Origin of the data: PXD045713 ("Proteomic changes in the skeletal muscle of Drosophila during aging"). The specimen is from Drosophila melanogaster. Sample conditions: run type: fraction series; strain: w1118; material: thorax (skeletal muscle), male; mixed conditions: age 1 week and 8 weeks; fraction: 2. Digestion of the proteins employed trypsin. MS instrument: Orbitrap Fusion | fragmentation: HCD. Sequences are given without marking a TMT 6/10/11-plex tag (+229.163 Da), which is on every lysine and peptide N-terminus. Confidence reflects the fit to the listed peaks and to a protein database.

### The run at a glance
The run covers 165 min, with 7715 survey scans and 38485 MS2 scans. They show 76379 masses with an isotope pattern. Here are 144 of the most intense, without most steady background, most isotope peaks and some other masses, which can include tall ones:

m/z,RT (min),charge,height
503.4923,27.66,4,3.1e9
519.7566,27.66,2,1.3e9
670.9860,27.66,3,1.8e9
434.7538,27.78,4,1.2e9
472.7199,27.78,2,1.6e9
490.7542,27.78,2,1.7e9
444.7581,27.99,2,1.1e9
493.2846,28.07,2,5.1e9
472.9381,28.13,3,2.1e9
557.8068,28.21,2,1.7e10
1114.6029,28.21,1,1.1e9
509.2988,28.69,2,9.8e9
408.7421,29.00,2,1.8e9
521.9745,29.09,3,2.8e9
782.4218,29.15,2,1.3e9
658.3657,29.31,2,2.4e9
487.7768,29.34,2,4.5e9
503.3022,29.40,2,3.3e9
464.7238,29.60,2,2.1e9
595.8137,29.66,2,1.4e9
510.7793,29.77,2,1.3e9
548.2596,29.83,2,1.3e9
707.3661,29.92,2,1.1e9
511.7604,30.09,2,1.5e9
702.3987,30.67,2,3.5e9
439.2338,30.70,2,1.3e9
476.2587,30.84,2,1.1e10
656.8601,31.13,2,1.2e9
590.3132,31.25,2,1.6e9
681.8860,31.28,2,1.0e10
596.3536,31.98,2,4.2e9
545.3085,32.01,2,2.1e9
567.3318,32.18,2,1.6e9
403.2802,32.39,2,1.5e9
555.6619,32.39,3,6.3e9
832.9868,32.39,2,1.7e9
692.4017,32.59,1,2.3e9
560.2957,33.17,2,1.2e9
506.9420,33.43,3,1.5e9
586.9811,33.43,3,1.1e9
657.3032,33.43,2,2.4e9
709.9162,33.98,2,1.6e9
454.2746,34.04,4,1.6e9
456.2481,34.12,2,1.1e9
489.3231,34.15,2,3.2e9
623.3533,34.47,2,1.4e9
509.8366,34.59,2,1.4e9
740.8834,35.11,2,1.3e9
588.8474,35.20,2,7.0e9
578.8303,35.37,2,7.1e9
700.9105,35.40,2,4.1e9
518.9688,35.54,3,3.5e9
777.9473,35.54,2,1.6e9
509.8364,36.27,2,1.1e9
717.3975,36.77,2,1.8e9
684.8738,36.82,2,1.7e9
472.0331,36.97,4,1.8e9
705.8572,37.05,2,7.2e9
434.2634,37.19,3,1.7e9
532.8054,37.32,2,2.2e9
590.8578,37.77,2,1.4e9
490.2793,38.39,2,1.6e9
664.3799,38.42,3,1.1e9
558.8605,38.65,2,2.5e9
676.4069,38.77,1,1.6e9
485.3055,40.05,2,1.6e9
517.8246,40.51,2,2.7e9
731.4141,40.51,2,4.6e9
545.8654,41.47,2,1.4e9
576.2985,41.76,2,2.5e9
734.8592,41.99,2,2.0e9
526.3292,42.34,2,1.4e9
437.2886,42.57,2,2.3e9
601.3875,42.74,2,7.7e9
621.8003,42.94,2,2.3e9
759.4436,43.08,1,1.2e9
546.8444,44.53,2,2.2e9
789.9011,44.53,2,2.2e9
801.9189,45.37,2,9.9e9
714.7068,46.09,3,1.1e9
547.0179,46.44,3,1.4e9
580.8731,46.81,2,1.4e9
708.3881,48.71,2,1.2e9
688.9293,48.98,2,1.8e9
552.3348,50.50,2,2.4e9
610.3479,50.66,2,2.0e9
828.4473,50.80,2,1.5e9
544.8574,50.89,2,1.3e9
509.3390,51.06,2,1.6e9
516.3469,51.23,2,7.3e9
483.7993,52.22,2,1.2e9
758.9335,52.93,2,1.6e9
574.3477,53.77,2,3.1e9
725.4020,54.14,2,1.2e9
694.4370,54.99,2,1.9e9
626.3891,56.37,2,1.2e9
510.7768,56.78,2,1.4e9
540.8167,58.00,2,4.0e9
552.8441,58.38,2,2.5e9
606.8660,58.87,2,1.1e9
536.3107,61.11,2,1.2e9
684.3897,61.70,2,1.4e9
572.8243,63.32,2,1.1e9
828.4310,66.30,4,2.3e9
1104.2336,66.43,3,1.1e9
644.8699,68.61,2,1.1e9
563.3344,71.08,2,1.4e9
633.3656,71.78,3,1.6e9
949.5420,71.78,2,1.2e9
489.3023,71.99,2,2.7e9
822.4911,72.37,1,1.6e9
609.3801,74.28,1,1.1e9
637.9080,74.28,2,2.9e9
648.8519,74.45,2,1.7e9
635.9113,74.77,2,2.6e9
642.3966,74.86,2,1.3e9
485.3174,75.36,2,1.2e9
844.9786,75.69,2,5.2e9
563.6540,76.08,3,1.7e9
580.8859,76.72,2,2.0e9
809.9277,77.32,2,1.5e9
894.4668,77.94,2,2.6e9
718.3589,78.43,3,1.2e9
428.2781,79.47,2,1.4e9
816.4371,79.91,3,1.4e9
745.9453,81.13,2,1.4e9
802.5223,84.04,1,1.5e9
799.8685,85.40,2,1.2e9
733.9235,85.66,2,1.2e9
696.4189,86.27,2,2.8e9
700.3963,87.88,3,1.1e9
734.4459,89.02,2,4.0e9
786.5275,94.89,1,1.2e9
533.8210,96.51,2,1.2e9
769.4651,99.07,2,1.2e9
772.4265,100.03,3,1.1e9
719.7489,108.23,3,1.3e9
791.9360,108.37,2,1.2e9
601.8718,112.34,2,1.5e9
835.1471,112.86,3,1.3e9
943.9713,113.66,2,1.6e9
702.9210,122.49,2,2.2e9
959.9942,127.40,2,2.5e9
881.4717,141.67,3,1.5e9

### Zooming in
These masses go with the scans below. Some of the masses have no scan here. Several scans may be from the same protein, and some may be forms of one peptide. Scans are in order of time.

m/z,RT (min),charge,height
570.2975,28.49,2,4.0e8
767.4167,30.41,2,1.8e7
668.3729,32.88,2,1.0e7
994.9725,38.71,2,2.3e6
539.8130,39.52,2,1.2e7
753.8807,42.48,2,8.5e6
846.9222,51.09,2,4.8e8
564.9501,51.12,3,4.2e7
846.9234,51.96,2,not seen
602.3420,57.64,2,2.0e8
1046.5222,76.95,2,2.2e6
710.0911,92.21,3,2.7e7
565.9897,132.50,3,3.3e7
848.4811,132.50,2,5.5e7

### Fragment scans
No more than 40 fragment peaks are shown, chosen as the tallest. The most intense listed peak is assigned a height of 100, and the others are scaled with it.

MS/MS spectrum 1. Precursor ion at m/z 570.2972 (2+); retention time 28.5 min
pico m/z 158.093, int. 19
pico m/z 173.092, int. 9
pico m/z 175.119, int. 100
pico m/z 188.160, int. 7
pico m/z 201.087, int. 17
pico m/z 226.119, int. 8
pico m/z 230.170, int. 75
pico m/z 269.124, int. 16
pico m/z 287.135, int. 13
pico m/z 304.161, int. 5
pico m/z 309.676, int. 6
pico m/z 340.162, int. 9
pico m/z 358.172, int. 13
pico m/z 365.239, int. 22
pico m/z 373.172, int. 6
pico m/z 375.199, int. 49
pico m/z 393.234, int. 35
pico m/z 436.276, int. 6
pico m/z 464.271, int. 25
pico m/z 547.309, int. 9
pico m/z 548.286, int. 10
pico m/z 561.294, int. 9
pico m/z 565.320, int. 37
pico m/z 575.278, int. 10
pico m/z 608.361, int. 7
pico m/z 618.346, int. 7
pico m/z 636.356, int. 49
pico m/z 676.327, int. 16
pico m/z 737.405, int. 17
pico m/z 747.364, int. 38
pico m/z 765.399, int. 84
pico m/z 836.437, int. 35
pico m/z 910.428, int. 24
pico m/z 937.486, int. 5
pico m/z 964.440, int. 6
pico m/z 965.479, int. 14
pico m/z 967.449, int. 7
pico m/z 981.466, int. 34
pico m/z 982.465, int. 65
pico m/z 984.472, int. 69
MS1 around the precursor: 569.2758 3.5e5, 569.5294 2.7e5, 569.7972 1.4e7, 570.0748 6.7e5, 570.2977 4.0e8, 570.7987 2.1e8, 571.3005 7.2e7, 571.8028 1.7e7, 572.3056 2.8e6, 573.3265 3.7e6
First choice: YATAEAER
Confidence in the match: very strong
Source protein: LD13611p (anon-EST:Posey113, Q9W4R9)
Assignments: 158.09 [y1-NH3+], 173.09 [internal AT], 175.12 [y1+], 201.09 [internal AE], 230.17 [intact tag], 287.14 [y2-NH3+], 304.16 [y2+], 358.17 [y3-NH3+], 365.24 [a1+], 373.17 [internal ATAE], 375.20 [y3+], 393.23 [b1+], 436.28 [a2+], 464.27 [b2+], 547.31 [b3-H2O+], 561.29 [precursor-H2O++], 565.32 [b3+], 575.28 [y5+], 608.36 [a4+], 618.35 [b4-H2O+], 636.36 [b4+], 676.33 [y6+], 737.41 [a5+], 747.36 [y7+], 765.40 [b5+], 836.44 [b6+], 937.49 [a7+], 965.48 [b7+]

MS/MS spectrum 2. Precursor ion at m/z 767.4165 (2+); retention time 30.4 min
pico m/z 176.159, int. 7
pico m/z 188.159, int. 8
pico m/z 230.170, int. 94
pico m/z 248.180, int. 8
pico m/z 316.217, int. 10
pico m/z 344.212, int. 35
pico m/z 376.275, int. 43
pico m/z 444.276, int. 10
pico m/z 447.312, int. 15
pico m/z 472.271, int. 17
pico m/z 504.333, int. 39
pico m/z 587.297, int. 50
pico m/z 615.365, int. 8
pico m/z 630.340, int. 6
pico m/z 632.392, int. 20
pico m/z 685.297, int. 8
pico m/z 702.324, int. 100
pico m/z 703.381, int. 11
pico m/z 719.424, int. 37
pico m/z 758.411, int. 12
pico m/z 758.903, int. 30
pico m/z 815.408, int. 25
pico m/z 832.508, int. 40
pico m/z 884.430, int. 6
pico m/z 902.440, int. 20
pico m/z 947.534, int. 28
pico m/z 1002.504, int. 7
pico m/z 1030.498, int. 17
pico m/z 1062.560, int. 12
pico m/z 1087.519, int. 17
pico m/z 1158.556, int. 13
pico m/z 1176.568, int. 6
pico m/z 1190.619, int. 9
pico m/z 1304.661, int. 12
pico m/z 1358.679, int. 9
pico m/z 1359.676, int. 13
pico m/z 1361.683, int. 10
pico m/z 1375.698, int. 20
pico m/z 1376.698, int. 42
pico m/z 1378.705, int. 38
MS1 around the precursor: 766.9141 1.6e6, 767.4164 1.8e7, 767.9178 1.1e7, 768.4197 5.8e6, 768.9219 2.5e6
First choice: NQDDLSQGAK
Confidence in the match: very strong
Source protein: N-alpha-acetyltransferase 40 (Naa40, Q9VAI4)
Assignments: 230.17 [intact tag], 316.22 [a1+], 344.21 [b1+], 376.28 [y1+], 444.28 [a2+], 447.31 [y2+], 472.27 [b2+], 504.33 [y3+], 587.30 [b3+], 615.37 [y4-NH3+], 632.39 [y4+], 685.30 [b4-NH3+], 702.32 [b4+], 719.42 [y5+], 758.41 [precursor-H2O++], 758.90 [precursor-NH3++], 815.41 [b5+], 832.51 [y6+], 884.43 [b6-H2O+], 902.44 [b6+], 947.53 [y7+], 1002.50 [a7+], 1030.50 [b7+], 1062.56 [y8+], 1087.52 [b8+], 1158.56 [b9+], 1190.62 [y9+]

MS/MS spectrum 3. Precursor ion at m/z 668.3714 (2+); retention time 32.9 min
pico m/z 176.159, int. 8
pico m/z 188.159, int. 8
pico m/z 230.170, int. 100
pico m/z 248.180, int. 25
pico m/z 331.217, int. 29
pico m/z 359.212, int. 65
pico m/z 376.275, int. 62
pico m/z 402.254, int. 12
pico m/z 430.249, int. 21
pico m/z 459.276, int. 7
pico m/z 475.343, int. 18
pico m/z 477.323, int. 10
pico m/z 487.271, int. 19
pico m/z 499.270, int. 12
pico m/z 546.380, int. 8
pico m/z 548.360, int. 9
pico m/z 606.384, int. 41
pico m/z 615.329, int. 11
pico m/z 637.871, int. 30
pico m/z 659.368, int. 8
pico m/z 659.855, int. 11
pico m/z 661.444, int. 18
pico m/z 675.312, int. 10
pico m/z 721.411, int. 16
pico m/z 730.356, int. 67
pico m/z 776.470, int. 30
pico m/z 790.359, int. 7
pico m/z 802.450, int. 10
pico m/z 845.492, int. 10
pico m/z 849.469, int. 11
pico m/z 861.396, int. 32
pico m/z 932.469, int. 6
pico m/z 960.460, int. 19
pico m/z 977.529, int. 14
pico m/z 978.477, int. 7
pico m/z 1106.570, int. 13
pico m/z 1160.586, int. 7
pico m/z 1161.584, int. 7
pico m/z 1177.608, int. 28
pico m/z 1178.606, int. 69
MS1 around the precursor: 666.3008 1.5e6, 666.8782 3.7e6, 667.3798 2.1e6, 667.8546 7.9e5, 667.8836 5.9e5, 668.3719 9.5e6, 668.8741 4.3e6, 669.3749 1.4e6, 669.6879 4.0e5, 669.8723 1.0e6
First choice: EGQMDAVK
Confidence in the match: moderate
Lower-ranked matches: EQGMDAVK - very weak
Source protein: RH72336p (Vps2, Q9VBI3), if the peptide is right
Assignments (top candidate): 230.17 [intact tag], 331.22 [a1+], 359.21 [b1+], 376.28 [y1+], 475.34 [y2+], 546.38 [y3+], 659.37 [precursor-H2O++], 659.86 [precursor-NH3++], 790.36 [b5+], 861.40 [b6+], 932.47 [a7+], 960.46 [b7+], 977.53 [y7+]

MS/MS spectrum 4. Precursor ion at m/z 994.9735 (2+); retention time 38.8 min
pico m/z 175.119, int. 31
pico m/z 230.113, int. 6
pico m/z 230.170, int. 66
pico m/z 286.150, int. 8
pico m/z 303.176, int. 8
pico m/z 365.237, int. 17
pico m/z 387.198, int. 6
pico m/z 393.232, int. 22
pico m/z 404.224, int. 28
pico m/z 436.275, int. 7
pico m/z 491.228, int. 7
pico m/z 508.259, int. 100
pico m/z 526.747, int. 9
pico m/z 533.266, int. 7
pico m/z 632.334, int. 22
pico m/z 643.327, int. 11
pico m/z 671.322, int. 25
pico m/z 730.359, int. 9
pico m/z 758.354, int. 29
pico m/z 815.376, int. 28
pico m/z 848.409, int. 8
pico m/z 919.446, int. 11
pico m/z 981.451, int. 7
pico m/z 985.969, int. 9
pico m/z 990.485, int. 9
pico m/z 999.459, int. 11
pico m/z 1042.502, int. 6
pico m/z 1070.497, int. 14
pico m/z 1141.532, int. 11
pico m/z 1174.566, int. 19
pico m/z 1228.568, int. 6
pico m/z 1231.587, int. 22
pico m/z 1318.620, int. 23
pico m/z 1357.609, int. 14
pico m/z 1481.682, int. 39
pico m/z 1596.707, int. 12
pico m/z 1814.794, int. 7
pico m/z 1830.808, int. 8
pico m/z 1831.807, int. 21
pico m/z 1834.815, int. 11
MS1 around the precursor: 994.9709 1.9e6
First choice: YDYSGPSAASEVETQR
Confidence in the match: very strong
Source protein: Zinc carboxypeptidase A 1 (Dmel\CG4408, Q9VCM8)
Assignments: 175.12 [y1+], 230.11 [internal TQ], 230.17 [intact tag], 286.15 [y2-NH3+], 303.18 [y2+], 365.24 [a1+], 387.20 [y3-NH3+], 393.23 [b1+], 404.22 [y3+], 508.26 [b2+], 533.27 [y4+], 632.33 [y5+], 643.33 [a3+], 671.32 [b3+], 730.36 [a4+], 758.35 [b4+], 815.38 [b5+], 848.41 [y7+], 919.45 [y8+], 981.45 [b7-H2O+], 985.97 [precursor-H2O++], 990.49 [y9+], 999.46 [b7+], 1042.50 [a8+], 1070.50 [b8+], 1141.53 [b9+], 1174.57 [y11+], 1228.57 [b10+], 1231.59 [y12+], 1318.62 [y13+], 1357.61 [b11+], 1481.68 [y14+], 1596.71 [y15+]

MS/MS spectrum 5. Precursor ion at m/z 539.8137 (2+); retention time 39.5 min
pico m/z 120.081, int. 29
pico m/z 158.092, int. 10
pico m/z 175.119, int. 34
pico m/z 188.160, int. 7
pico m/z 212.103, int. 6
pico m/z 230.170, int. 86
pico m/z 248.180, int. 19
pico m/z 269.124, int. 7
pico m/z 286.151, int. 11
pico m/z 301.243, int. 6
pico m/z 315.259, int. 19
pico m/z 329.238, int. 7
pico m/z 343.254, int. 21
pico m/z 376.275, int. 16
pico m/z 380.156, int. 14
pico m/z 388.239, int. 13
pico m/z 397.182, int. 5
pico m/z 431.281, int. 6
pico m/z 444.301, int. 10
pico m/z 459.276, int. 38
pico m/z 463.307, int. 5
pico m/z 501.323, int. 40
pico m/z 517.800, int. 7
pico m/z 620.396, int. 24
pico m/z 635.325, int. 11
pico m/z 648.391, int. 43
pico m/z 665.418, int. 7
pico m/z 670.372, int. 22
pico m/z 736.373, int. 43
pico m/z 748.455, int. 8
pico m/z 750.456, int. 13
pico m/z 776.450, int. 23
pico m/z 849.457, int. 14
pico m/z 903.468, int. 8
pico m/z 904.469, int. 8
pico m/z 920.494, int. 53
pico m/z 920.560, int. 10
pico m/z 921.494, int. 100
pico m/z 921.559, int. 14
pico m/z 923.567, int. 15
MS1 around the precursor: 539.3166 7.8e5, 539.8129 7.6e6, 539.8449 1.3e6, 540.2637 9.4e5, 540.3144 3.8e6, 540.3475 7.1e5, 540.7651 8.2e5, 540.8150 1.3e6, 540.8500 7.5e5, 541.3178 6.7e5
First choice: ITGFQQR
Confidence in the match: very strong
Source protein: Larval serum protein 1 alpha chain (Lsp1alpha, P11995)
Assignments: 120.08 [imm F], 158.09 [y1-NH3+], 175.12 [y1+], 230.17 [intact tag], 286.15 [y2-NH3+], 315.26 [a1+], 343.25 [b1+], 444.30 [b2+], 501.32 [b3+], 620.40 [a4+], 635.33 [y5+], 648.39 [b4+], 736.37 [y6+], 748.46 [a5+], 776.45 [b5+]

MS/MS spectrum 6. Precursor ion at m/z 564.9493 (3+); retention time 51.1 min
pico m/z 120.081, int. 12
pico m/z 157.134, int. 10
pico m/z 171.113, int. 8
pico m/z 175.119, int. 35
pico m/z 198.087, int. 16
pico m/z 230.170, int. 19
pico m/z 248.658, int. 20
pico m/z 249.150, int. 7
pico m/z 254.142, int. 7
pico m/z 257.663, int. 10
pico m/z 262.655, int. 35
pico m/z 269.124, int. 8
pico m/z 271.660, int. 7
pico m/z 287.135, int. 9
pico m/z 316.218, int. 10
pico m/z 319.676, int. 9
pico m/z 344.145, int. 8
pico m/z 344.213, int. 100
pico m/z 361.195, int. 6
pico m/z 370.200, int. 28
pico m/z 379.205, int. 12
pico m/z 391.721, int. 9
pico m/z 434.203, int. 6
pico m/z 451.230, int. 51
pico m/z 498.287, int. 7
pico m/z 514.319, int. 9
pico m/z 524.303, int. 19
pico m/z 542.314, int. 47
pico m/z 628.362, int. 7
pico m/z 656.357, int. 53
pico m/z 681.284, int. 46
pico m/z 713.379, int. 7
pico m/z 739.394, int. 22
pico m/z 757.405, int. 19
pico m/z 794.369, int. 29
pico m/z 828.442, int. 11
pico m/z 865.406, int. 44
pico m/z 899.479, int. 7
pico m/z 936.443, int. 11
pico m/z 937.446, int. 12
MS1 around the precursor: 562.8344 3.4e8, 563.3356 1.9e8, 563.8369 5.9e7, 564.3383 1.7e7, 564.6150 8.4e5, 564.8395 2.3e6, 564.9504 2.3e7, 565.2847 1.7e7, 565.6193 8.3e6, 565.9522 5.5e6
First choice: NPTNTAALDDFER
Confidence in the match: very strong
Source protein: cAMP-dependent protein kinase catalytic subunit 1 (Pka-C1, P12370)
Assignments: 120.08 [imm F], 175.12 [y1+], 230.17 [intact tag], 287.14 [y2-NH3+], 316.22 [a1+], 344.15 [internal LDD], 344.21 [b1+], 434.20 [y3-NH3+], 451.23 [y3+], 514.32 [a3+], 524.30 [b3-H2O+], 542.31 [b3+], 628.36 [a4+], 656.36 [b4+], 681.28 [y5+], 739.39 [b5-H2O+], 757.41 [b5+], 794.37 [y6+], 828.44 [b6+], 865.41 [y7+], 899.48 [b7+], 936.44 [y8+], 937.45 [y8+ isotope]

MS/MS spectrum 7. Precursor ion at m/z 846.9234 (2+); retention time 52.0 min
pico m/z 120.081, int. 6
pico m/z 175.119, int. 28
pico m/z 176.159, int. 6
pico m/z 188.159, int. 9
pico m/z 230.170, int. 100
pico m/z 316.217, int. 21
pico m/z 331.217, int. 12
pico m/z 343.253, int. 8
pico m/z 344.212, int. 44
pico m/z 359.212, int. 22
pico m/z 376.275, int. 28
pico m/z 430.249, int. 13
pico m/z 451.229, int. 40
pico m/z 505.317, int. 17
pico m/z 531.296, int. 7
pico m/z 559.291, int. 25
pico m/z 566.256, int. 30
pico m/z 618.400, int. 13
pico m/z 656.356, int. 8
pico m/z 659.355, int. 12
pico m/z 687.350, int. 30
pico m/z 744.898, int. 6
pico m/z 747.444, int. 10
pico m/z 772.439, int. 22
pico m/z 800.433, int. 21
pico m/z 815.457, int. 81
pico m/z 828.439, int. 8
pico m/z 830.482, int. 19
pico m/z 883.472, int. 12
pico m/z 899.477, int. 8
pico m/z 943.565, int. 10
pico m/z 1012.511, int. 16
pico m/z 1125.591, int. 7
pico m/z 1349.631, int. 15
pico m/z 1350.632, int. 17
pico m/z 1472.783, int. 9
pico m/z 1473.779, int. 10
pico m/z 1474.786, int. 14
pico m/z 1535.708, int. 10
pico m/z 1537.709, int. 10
The same neutral mass as scan 6, at another charge. The peaks in common include scan 6's b1+, b4+, b6+, b7+, y1+ and y3+.
First choice: NPTNTAALDDFER
Confidence in the match: very strong
Source protein: cAMP-dependent protein kinase catalytic subunit 1 (Pka-C1, P12370)
Assignments: 120.08 [imm F], 175.12 [y1+], 230.17 [intact tag], 316.22 [a1+], 344.21 [b1+], 451.23 [y3+], 566.26 [y4+], 656.36 [b4+], 828.44 [b6+], 899.48 [b7+], 1349.63 [y12+], 1350.63 [y12+ isotope]

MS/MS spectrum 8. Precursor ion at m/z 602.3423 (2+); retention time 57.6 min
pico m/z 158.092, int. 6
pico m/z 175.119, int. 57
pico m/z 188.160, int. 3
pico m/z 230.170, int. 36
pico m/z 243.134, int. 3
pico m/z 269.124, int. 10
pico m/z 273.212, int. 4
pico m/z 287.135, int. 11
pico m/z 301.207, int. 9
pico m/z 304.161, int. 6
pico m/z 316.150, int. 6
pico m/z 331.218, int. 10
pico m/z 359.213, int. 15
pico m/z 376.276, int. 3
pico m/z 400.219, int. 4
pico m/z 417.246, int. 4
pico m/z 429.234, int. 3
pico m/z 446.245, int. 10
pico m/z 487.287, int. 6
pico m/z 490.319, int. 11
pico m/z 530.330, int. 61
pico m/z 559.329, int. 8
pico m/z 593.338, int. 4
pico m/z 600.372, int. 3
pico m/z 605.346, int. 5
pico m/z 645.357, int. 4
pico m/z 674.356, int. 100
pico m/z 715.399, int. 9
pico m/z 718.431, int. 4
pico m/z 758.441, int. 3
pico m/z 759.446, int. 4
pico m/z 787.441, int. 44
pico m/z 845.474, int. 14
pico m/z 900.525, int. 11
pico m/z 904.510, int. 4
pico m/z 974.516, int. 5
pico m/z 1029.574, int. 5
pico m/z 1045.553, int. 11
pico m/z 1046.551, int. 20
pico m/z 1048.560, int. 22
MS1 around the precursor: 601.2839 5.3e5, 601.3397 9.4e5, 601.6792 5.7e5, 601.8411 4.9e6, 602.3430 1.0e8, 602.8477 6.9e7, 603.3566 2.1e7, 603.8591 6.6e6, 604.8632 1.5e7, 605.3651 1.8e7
First choice: ESLDLIER
Confidence in the match: very strong
Source protein: LD13611p (anon-EST:Posey113, Q9W4R9)
Assignments: 158.09 [y1-NH3+], 175.12 [y1+], 230.17 [intact tag], 243.13 [internal IE], 287.14 [y2-NH3+], 304.16 [y2+], 316.15 [internal SLD], 331.22 [a1+], 359.21 [b1+], 400.22 [y3-NH3+], 417.25 [y3+], 429.23 [internal SLDL], 446.25 [b2+], 530.33 [y4+], 559.33 [b3+], 593.34 [precursor-H2O++], 645.36 [y5+], 674.36 [b4+], 758.44 [y6+], 759.45 [a5+], 787.44 [b5+], 845.47 [y7+], 900.53 [b6+], 1029.57 [b7+]

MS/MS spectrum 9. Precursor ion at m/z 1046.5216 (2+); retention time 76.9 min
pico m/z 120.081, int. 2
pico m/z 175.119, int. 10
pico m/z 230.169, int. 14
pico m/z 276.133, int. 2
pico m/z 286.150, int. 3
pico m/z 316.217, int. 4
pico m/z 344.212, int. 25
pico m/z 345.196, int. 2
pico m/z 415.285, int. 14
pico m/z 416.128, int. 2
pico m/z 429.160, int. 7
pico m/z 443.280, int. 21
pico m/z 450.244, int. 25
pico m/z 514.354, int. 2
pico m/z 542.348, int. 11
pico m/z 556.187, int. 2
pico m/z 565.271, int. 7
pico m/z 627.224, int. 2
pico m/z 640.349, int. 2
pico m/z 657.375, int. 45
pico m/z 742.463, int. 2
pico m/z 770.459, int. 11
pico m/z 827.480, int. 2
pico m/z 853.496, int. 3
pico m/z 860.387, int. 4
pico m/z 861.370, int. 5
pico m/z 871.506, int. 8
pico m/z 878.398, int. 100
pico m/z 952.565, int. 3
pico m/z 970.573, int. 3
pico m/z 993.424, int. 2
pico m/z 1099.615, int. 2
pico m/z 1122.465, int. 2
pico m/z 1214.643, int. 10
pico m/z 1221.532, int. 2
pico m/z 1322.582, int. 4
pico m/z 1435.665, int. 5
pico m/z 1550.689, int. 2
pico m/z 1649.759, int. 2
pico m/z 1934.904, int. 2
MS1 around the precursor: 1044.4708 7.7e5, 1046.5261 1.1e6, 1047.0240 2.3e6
First choice: NVVDITVEDPSEDFQR
Confidence in the match: very strong
Source protein: Histone acetyltransferase type B catalytic subunit (Q4QQC4)
Assignments: 120.08 [imm F], 175.12 [y1+], 230.17 [intact tag], 276.13 [internal FQ], 286.15 [y2-NH3+], 316.22 [a1+], 344.21 [b1+], 415.29 [a2+], 429.16 [internal EDPS], 443.28 [b2+], 450.24 [y3+], 514.35 [a3+], 542.35 [b3+], 565.27 [y4+], 640.35 [b4-NH3+], 657.38 [b4+], 742.46 [a5+], 770.46 [b5+], 853.50 [b6-H2O+], 860.39 [y7-H2O+], 861.37 [y7-NH3+], 871.51 [b6+], 878.40 [y7+], 952.57 [b7-H2O+], 970.57 [b7+], 993.42 [y8+], 1099.62 [b8+], 1122.47 [y9+], 1214.64 [b9+], 1221.53 [y10+], 1322.58 [y11+], 1435.67 [y12+], 1550.69 [y13+], 1649.76 [y14+]

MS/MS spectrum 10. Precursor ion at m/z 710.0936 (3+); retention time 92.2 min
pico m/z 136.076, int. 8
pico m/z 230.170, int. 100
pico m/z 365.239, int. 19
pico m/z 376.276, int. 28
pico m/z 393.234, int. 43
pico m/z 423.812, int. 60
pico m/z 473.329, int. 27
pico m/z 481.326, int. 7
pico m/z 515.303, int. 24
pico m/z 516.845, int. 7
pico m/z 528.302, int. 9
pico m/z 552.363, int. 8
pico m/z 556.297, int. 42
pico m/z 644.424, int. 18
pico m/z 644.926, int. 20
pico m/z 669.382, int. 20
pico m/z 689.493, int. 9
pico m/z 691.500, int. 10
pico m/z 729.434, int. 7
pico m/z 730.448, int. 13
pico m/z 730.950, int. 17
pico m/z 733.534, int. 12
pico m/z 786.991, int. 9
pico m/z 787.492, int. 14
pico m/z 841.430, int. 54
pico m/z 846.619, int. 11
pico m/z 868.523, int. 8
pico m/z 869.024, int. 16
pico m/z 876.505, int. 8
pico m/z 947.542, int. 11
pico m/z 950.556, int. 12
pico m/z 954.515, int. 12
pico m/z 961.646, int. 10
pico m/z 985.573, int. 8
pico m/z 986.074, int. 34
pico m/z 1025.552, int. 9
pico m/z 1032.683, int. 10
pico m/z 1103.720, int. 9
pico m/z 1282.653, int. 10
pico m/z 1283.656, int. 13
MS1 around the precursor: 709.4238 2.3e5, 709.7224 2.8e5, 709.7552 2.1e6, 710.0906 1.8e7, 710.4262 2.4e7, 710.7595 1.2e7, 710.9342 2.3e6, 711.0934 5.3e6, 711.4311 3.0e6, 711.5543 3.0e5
First choice: YYIGDLAAADIKK
Confidence in the match: very strong
Source protein: Cytochrome b5 (CG3566-RB, D2NUJ7)
Assignments: 136.08 [imm Y], 230.17 [intact tag], 365.24 [a1+], 376.28 [y1+], 393.23 [b1+], 423.81 [y3++], 481.33 [y4++], 516.85 [y5++], 528.30 [a2+], 552.36 [y6++], 556.30 [b2+], 644.42 [y8++], 644.93 [y8++ isotope], 669.38 [b3+], 730.45 [y10++], 730.95 [y10++ isotope], 733.53 [y2+], 786.99 [y11++], 787.49 [y11++ isotope], 841.43 [b5+], 846.62 [y3+], 868.52 [y12++], 954.52 [b6+], 961.65 [y4+], 1025.55 [b7+], 1032.68 [y5+], 1103.72 [y6+], 1282.65 [b10+], 1283.66 [b10+ isotope]
Further peaks fit a co-eluting peptide: GLDITFAPK [z=2] - 473.33 [y2+], 515.30 [b3+], 729.43 [b5+], 876.51 [b6+], 947.54 [b7+]

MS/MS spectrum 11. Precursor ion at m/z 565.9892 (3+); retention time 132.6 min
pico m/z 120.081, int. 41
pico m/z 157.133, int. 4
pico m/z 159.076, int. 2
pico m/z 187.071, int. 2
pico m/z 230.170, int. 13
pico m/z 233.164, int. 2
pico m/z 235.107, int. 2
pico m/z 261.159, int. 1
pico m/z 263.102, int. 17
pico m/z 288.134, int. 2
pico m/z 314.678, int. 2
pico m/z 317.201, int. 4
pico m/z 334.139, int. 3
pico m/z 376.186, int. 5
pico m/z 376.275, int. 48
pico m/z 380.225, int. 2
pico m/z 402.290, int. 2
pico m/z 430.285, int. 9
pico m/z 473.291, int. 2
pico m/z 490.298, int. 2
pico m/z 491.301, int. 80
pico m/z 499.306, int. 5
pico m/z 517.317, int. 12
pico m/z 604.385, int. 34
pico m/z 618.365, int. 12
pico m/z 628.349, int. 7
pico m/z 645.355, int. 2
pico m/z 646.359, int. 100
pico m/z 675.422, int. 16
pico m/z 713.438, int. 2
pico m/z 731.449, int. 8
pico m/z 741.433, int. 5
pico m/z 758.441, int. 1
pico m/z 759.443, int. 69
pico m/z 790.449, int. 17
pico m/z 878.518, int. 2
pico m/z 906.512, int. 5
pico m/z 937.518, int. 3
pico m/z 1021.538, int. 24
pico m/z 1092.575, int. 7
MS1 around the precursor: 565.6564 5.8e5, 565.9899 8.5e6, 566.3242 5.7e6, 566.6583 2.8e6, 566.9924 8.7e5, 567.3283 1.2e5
First choice: SLSELFDALDK
Confidence in the match: very strong
Source protein: RE51958p (CG6045, Q86NS1)
Assignments: 120.08 [imm F], 159.08 [internal DA-CO], 187.07 [internal DA], 230.17 [intact tag], 233.16 [internal LF-CO], 235.11 [internal FD-CO], 261.16 [internal LF], 263.10 [internal FD], 317.20 [b1+], 334.14 [internal FDA], 376.19 [internal LFD], 376.28 [y1+], 402.29 [a2+], 430.29 [b2+], 473.29 [y2-H2O+], 491.30 [y2+], 499.31 [b3-H2O+], 517.32 [b3+], 604.39 [y3+], 618.37 [a4+], 628.35 [b4-H2O+], 646.36 [b4+], 675.42 [y4+], 731.45 [a5+], 741.43 [b5-H2O+], 759.44 [b5+], 790.45 [y5+], 878.52 [a6+], 906.51 [b6+], 937.52 [y6+], 1021.54 [b7+], 1092.58 [b8+]

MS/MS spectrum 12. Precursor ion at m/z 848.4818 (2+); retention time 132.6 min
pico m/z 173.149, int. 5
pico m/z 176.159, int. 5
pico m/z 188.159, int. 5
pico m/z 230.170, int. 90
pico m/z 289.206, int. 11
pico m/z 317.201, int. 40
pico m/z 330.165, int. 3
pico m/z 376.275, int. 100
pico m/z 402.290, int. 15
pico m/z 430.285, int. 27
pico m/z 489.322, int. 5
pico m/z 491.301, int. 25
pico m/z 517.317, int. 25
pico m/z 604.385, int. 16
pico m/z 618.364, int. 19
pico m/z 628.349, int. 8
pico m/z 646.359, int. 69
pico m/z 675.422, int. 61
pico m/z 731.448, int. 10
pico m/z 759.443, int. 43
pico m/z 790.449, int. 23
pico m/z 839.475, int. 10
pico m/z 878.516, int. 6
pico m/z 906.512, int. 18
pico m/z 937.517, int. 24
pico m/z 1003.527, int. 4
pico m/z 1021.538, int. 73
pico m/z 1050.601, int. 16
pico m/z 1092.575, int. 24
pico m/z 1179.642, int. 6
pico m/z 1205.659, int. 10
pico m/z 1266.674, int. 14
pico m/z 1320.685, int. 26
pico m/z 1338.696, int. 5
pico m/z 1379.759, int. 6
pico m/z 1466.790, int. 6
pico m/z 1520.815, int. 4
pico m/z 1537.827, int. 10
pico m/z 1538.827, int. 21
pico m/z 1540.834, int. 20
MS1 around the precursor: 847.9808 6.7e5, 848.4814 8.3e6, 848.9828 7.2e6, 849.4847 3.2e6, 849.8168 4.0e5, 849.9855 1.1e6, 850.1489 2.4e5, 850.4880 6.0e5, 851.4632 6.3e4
The same neutral mass as scan 11, in a different charge state and at about the same time. The peaks in common include scan 11's b7+, b8+, y1+, y2+, y3+, y4+, y5+ and y6+.
First choice: SLSELFDALDK
Confidence in the match: very strong
Source protein: RE51958p (CG6045, Q86NS1)
Assignments: 230.17 [intact tag], 289.21 [a1+], 317.20 [b1+], 330.17 [internal LSE], 376.28 [y1+], 402.29 [a2+], 430.29 [b2+], 489.32 [a3+], 491.30 [y2+], 517.32 [b3+], 604.39 [y3+], 618.36 [a4+], 628.35 [b4-H2O+], 646.36 [b4+], 675.42 [y4+], 731.45 [a5+], 759.44 [b5+], 790.45 [y5+], 839.48 [precursor-H2O++], 878.52 [a6+], 906.51 [b6+], 937.52 [y6+], 1003.53 [b7-H2O+], 1021.54 [b7+], 1050.60 [y7+], 1092.58 [b8+], 1179.64 [y8+], 1205.66 [b9+], 1266.67 [y9+], 1320.69 [b10+], 1379.76 [y10+]

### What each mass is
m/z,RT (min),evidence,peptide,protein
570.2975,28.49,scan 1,YATAEAER,anon-EST:Posey113
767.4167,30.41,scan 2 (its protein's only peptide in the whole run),NQDDLSQGAK,Naa40 (rests on one peptide)
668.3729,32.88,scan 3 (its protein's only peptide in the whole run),EGQMDAVK (uncertain),"Vps2, if the peptide is right (rests on one peptide)"
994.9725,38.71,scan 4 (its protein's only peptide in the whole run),YDYSGPSAASEVETQR,Zinc carboxypeptidase A 1 (Q9VCM8) (rests on one peptide)
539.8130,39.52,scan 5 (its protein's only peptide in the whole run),ITGFQQR,Lsp1alpha (rests on one peptide)
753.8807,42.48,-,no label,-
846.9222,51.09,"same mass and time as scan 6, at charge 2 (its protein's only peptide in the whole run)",NPTNTAALDDFER,Pka-C1 (rests on one peptide)
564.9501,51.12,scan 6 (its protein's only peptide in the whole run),NPTNTAALDDFER,Pka-C1 (rests on one peptide)
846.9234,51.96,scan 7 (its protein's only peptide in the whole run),NPTNTAALDDFER,Pka-C1 (rests on one peptide)
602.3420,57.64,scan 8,ESLDLIER,anon-EST:Posey113
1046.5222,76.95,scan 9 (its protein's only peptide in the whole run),NVVDITVEDPSEDFQR,Histone acetyltransferase type B catalytic subunit (Q4QQC4) (rests on one peptide)
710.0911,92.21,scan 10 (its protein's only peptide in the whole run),YYIGDLAAADIKK,Cytochrome b5 (D2NUJ7) (rests on one peptide)
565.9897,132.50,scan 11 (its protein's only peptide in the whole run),SLSELFDALDK,RE51958p (Q86NS1) (rests on one peptide)
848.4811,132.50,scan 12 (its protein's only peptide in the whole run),SLSELFDALDK,RE51958p (Q86NS1) (rests on one peptide)

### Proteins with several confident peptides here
- Scans 1 and 8: 2 peptides of LD13611p (anon-EST:Posey113, Q9W4R9). These scans cover residues 152-159 and 300-307 of its 436 residues.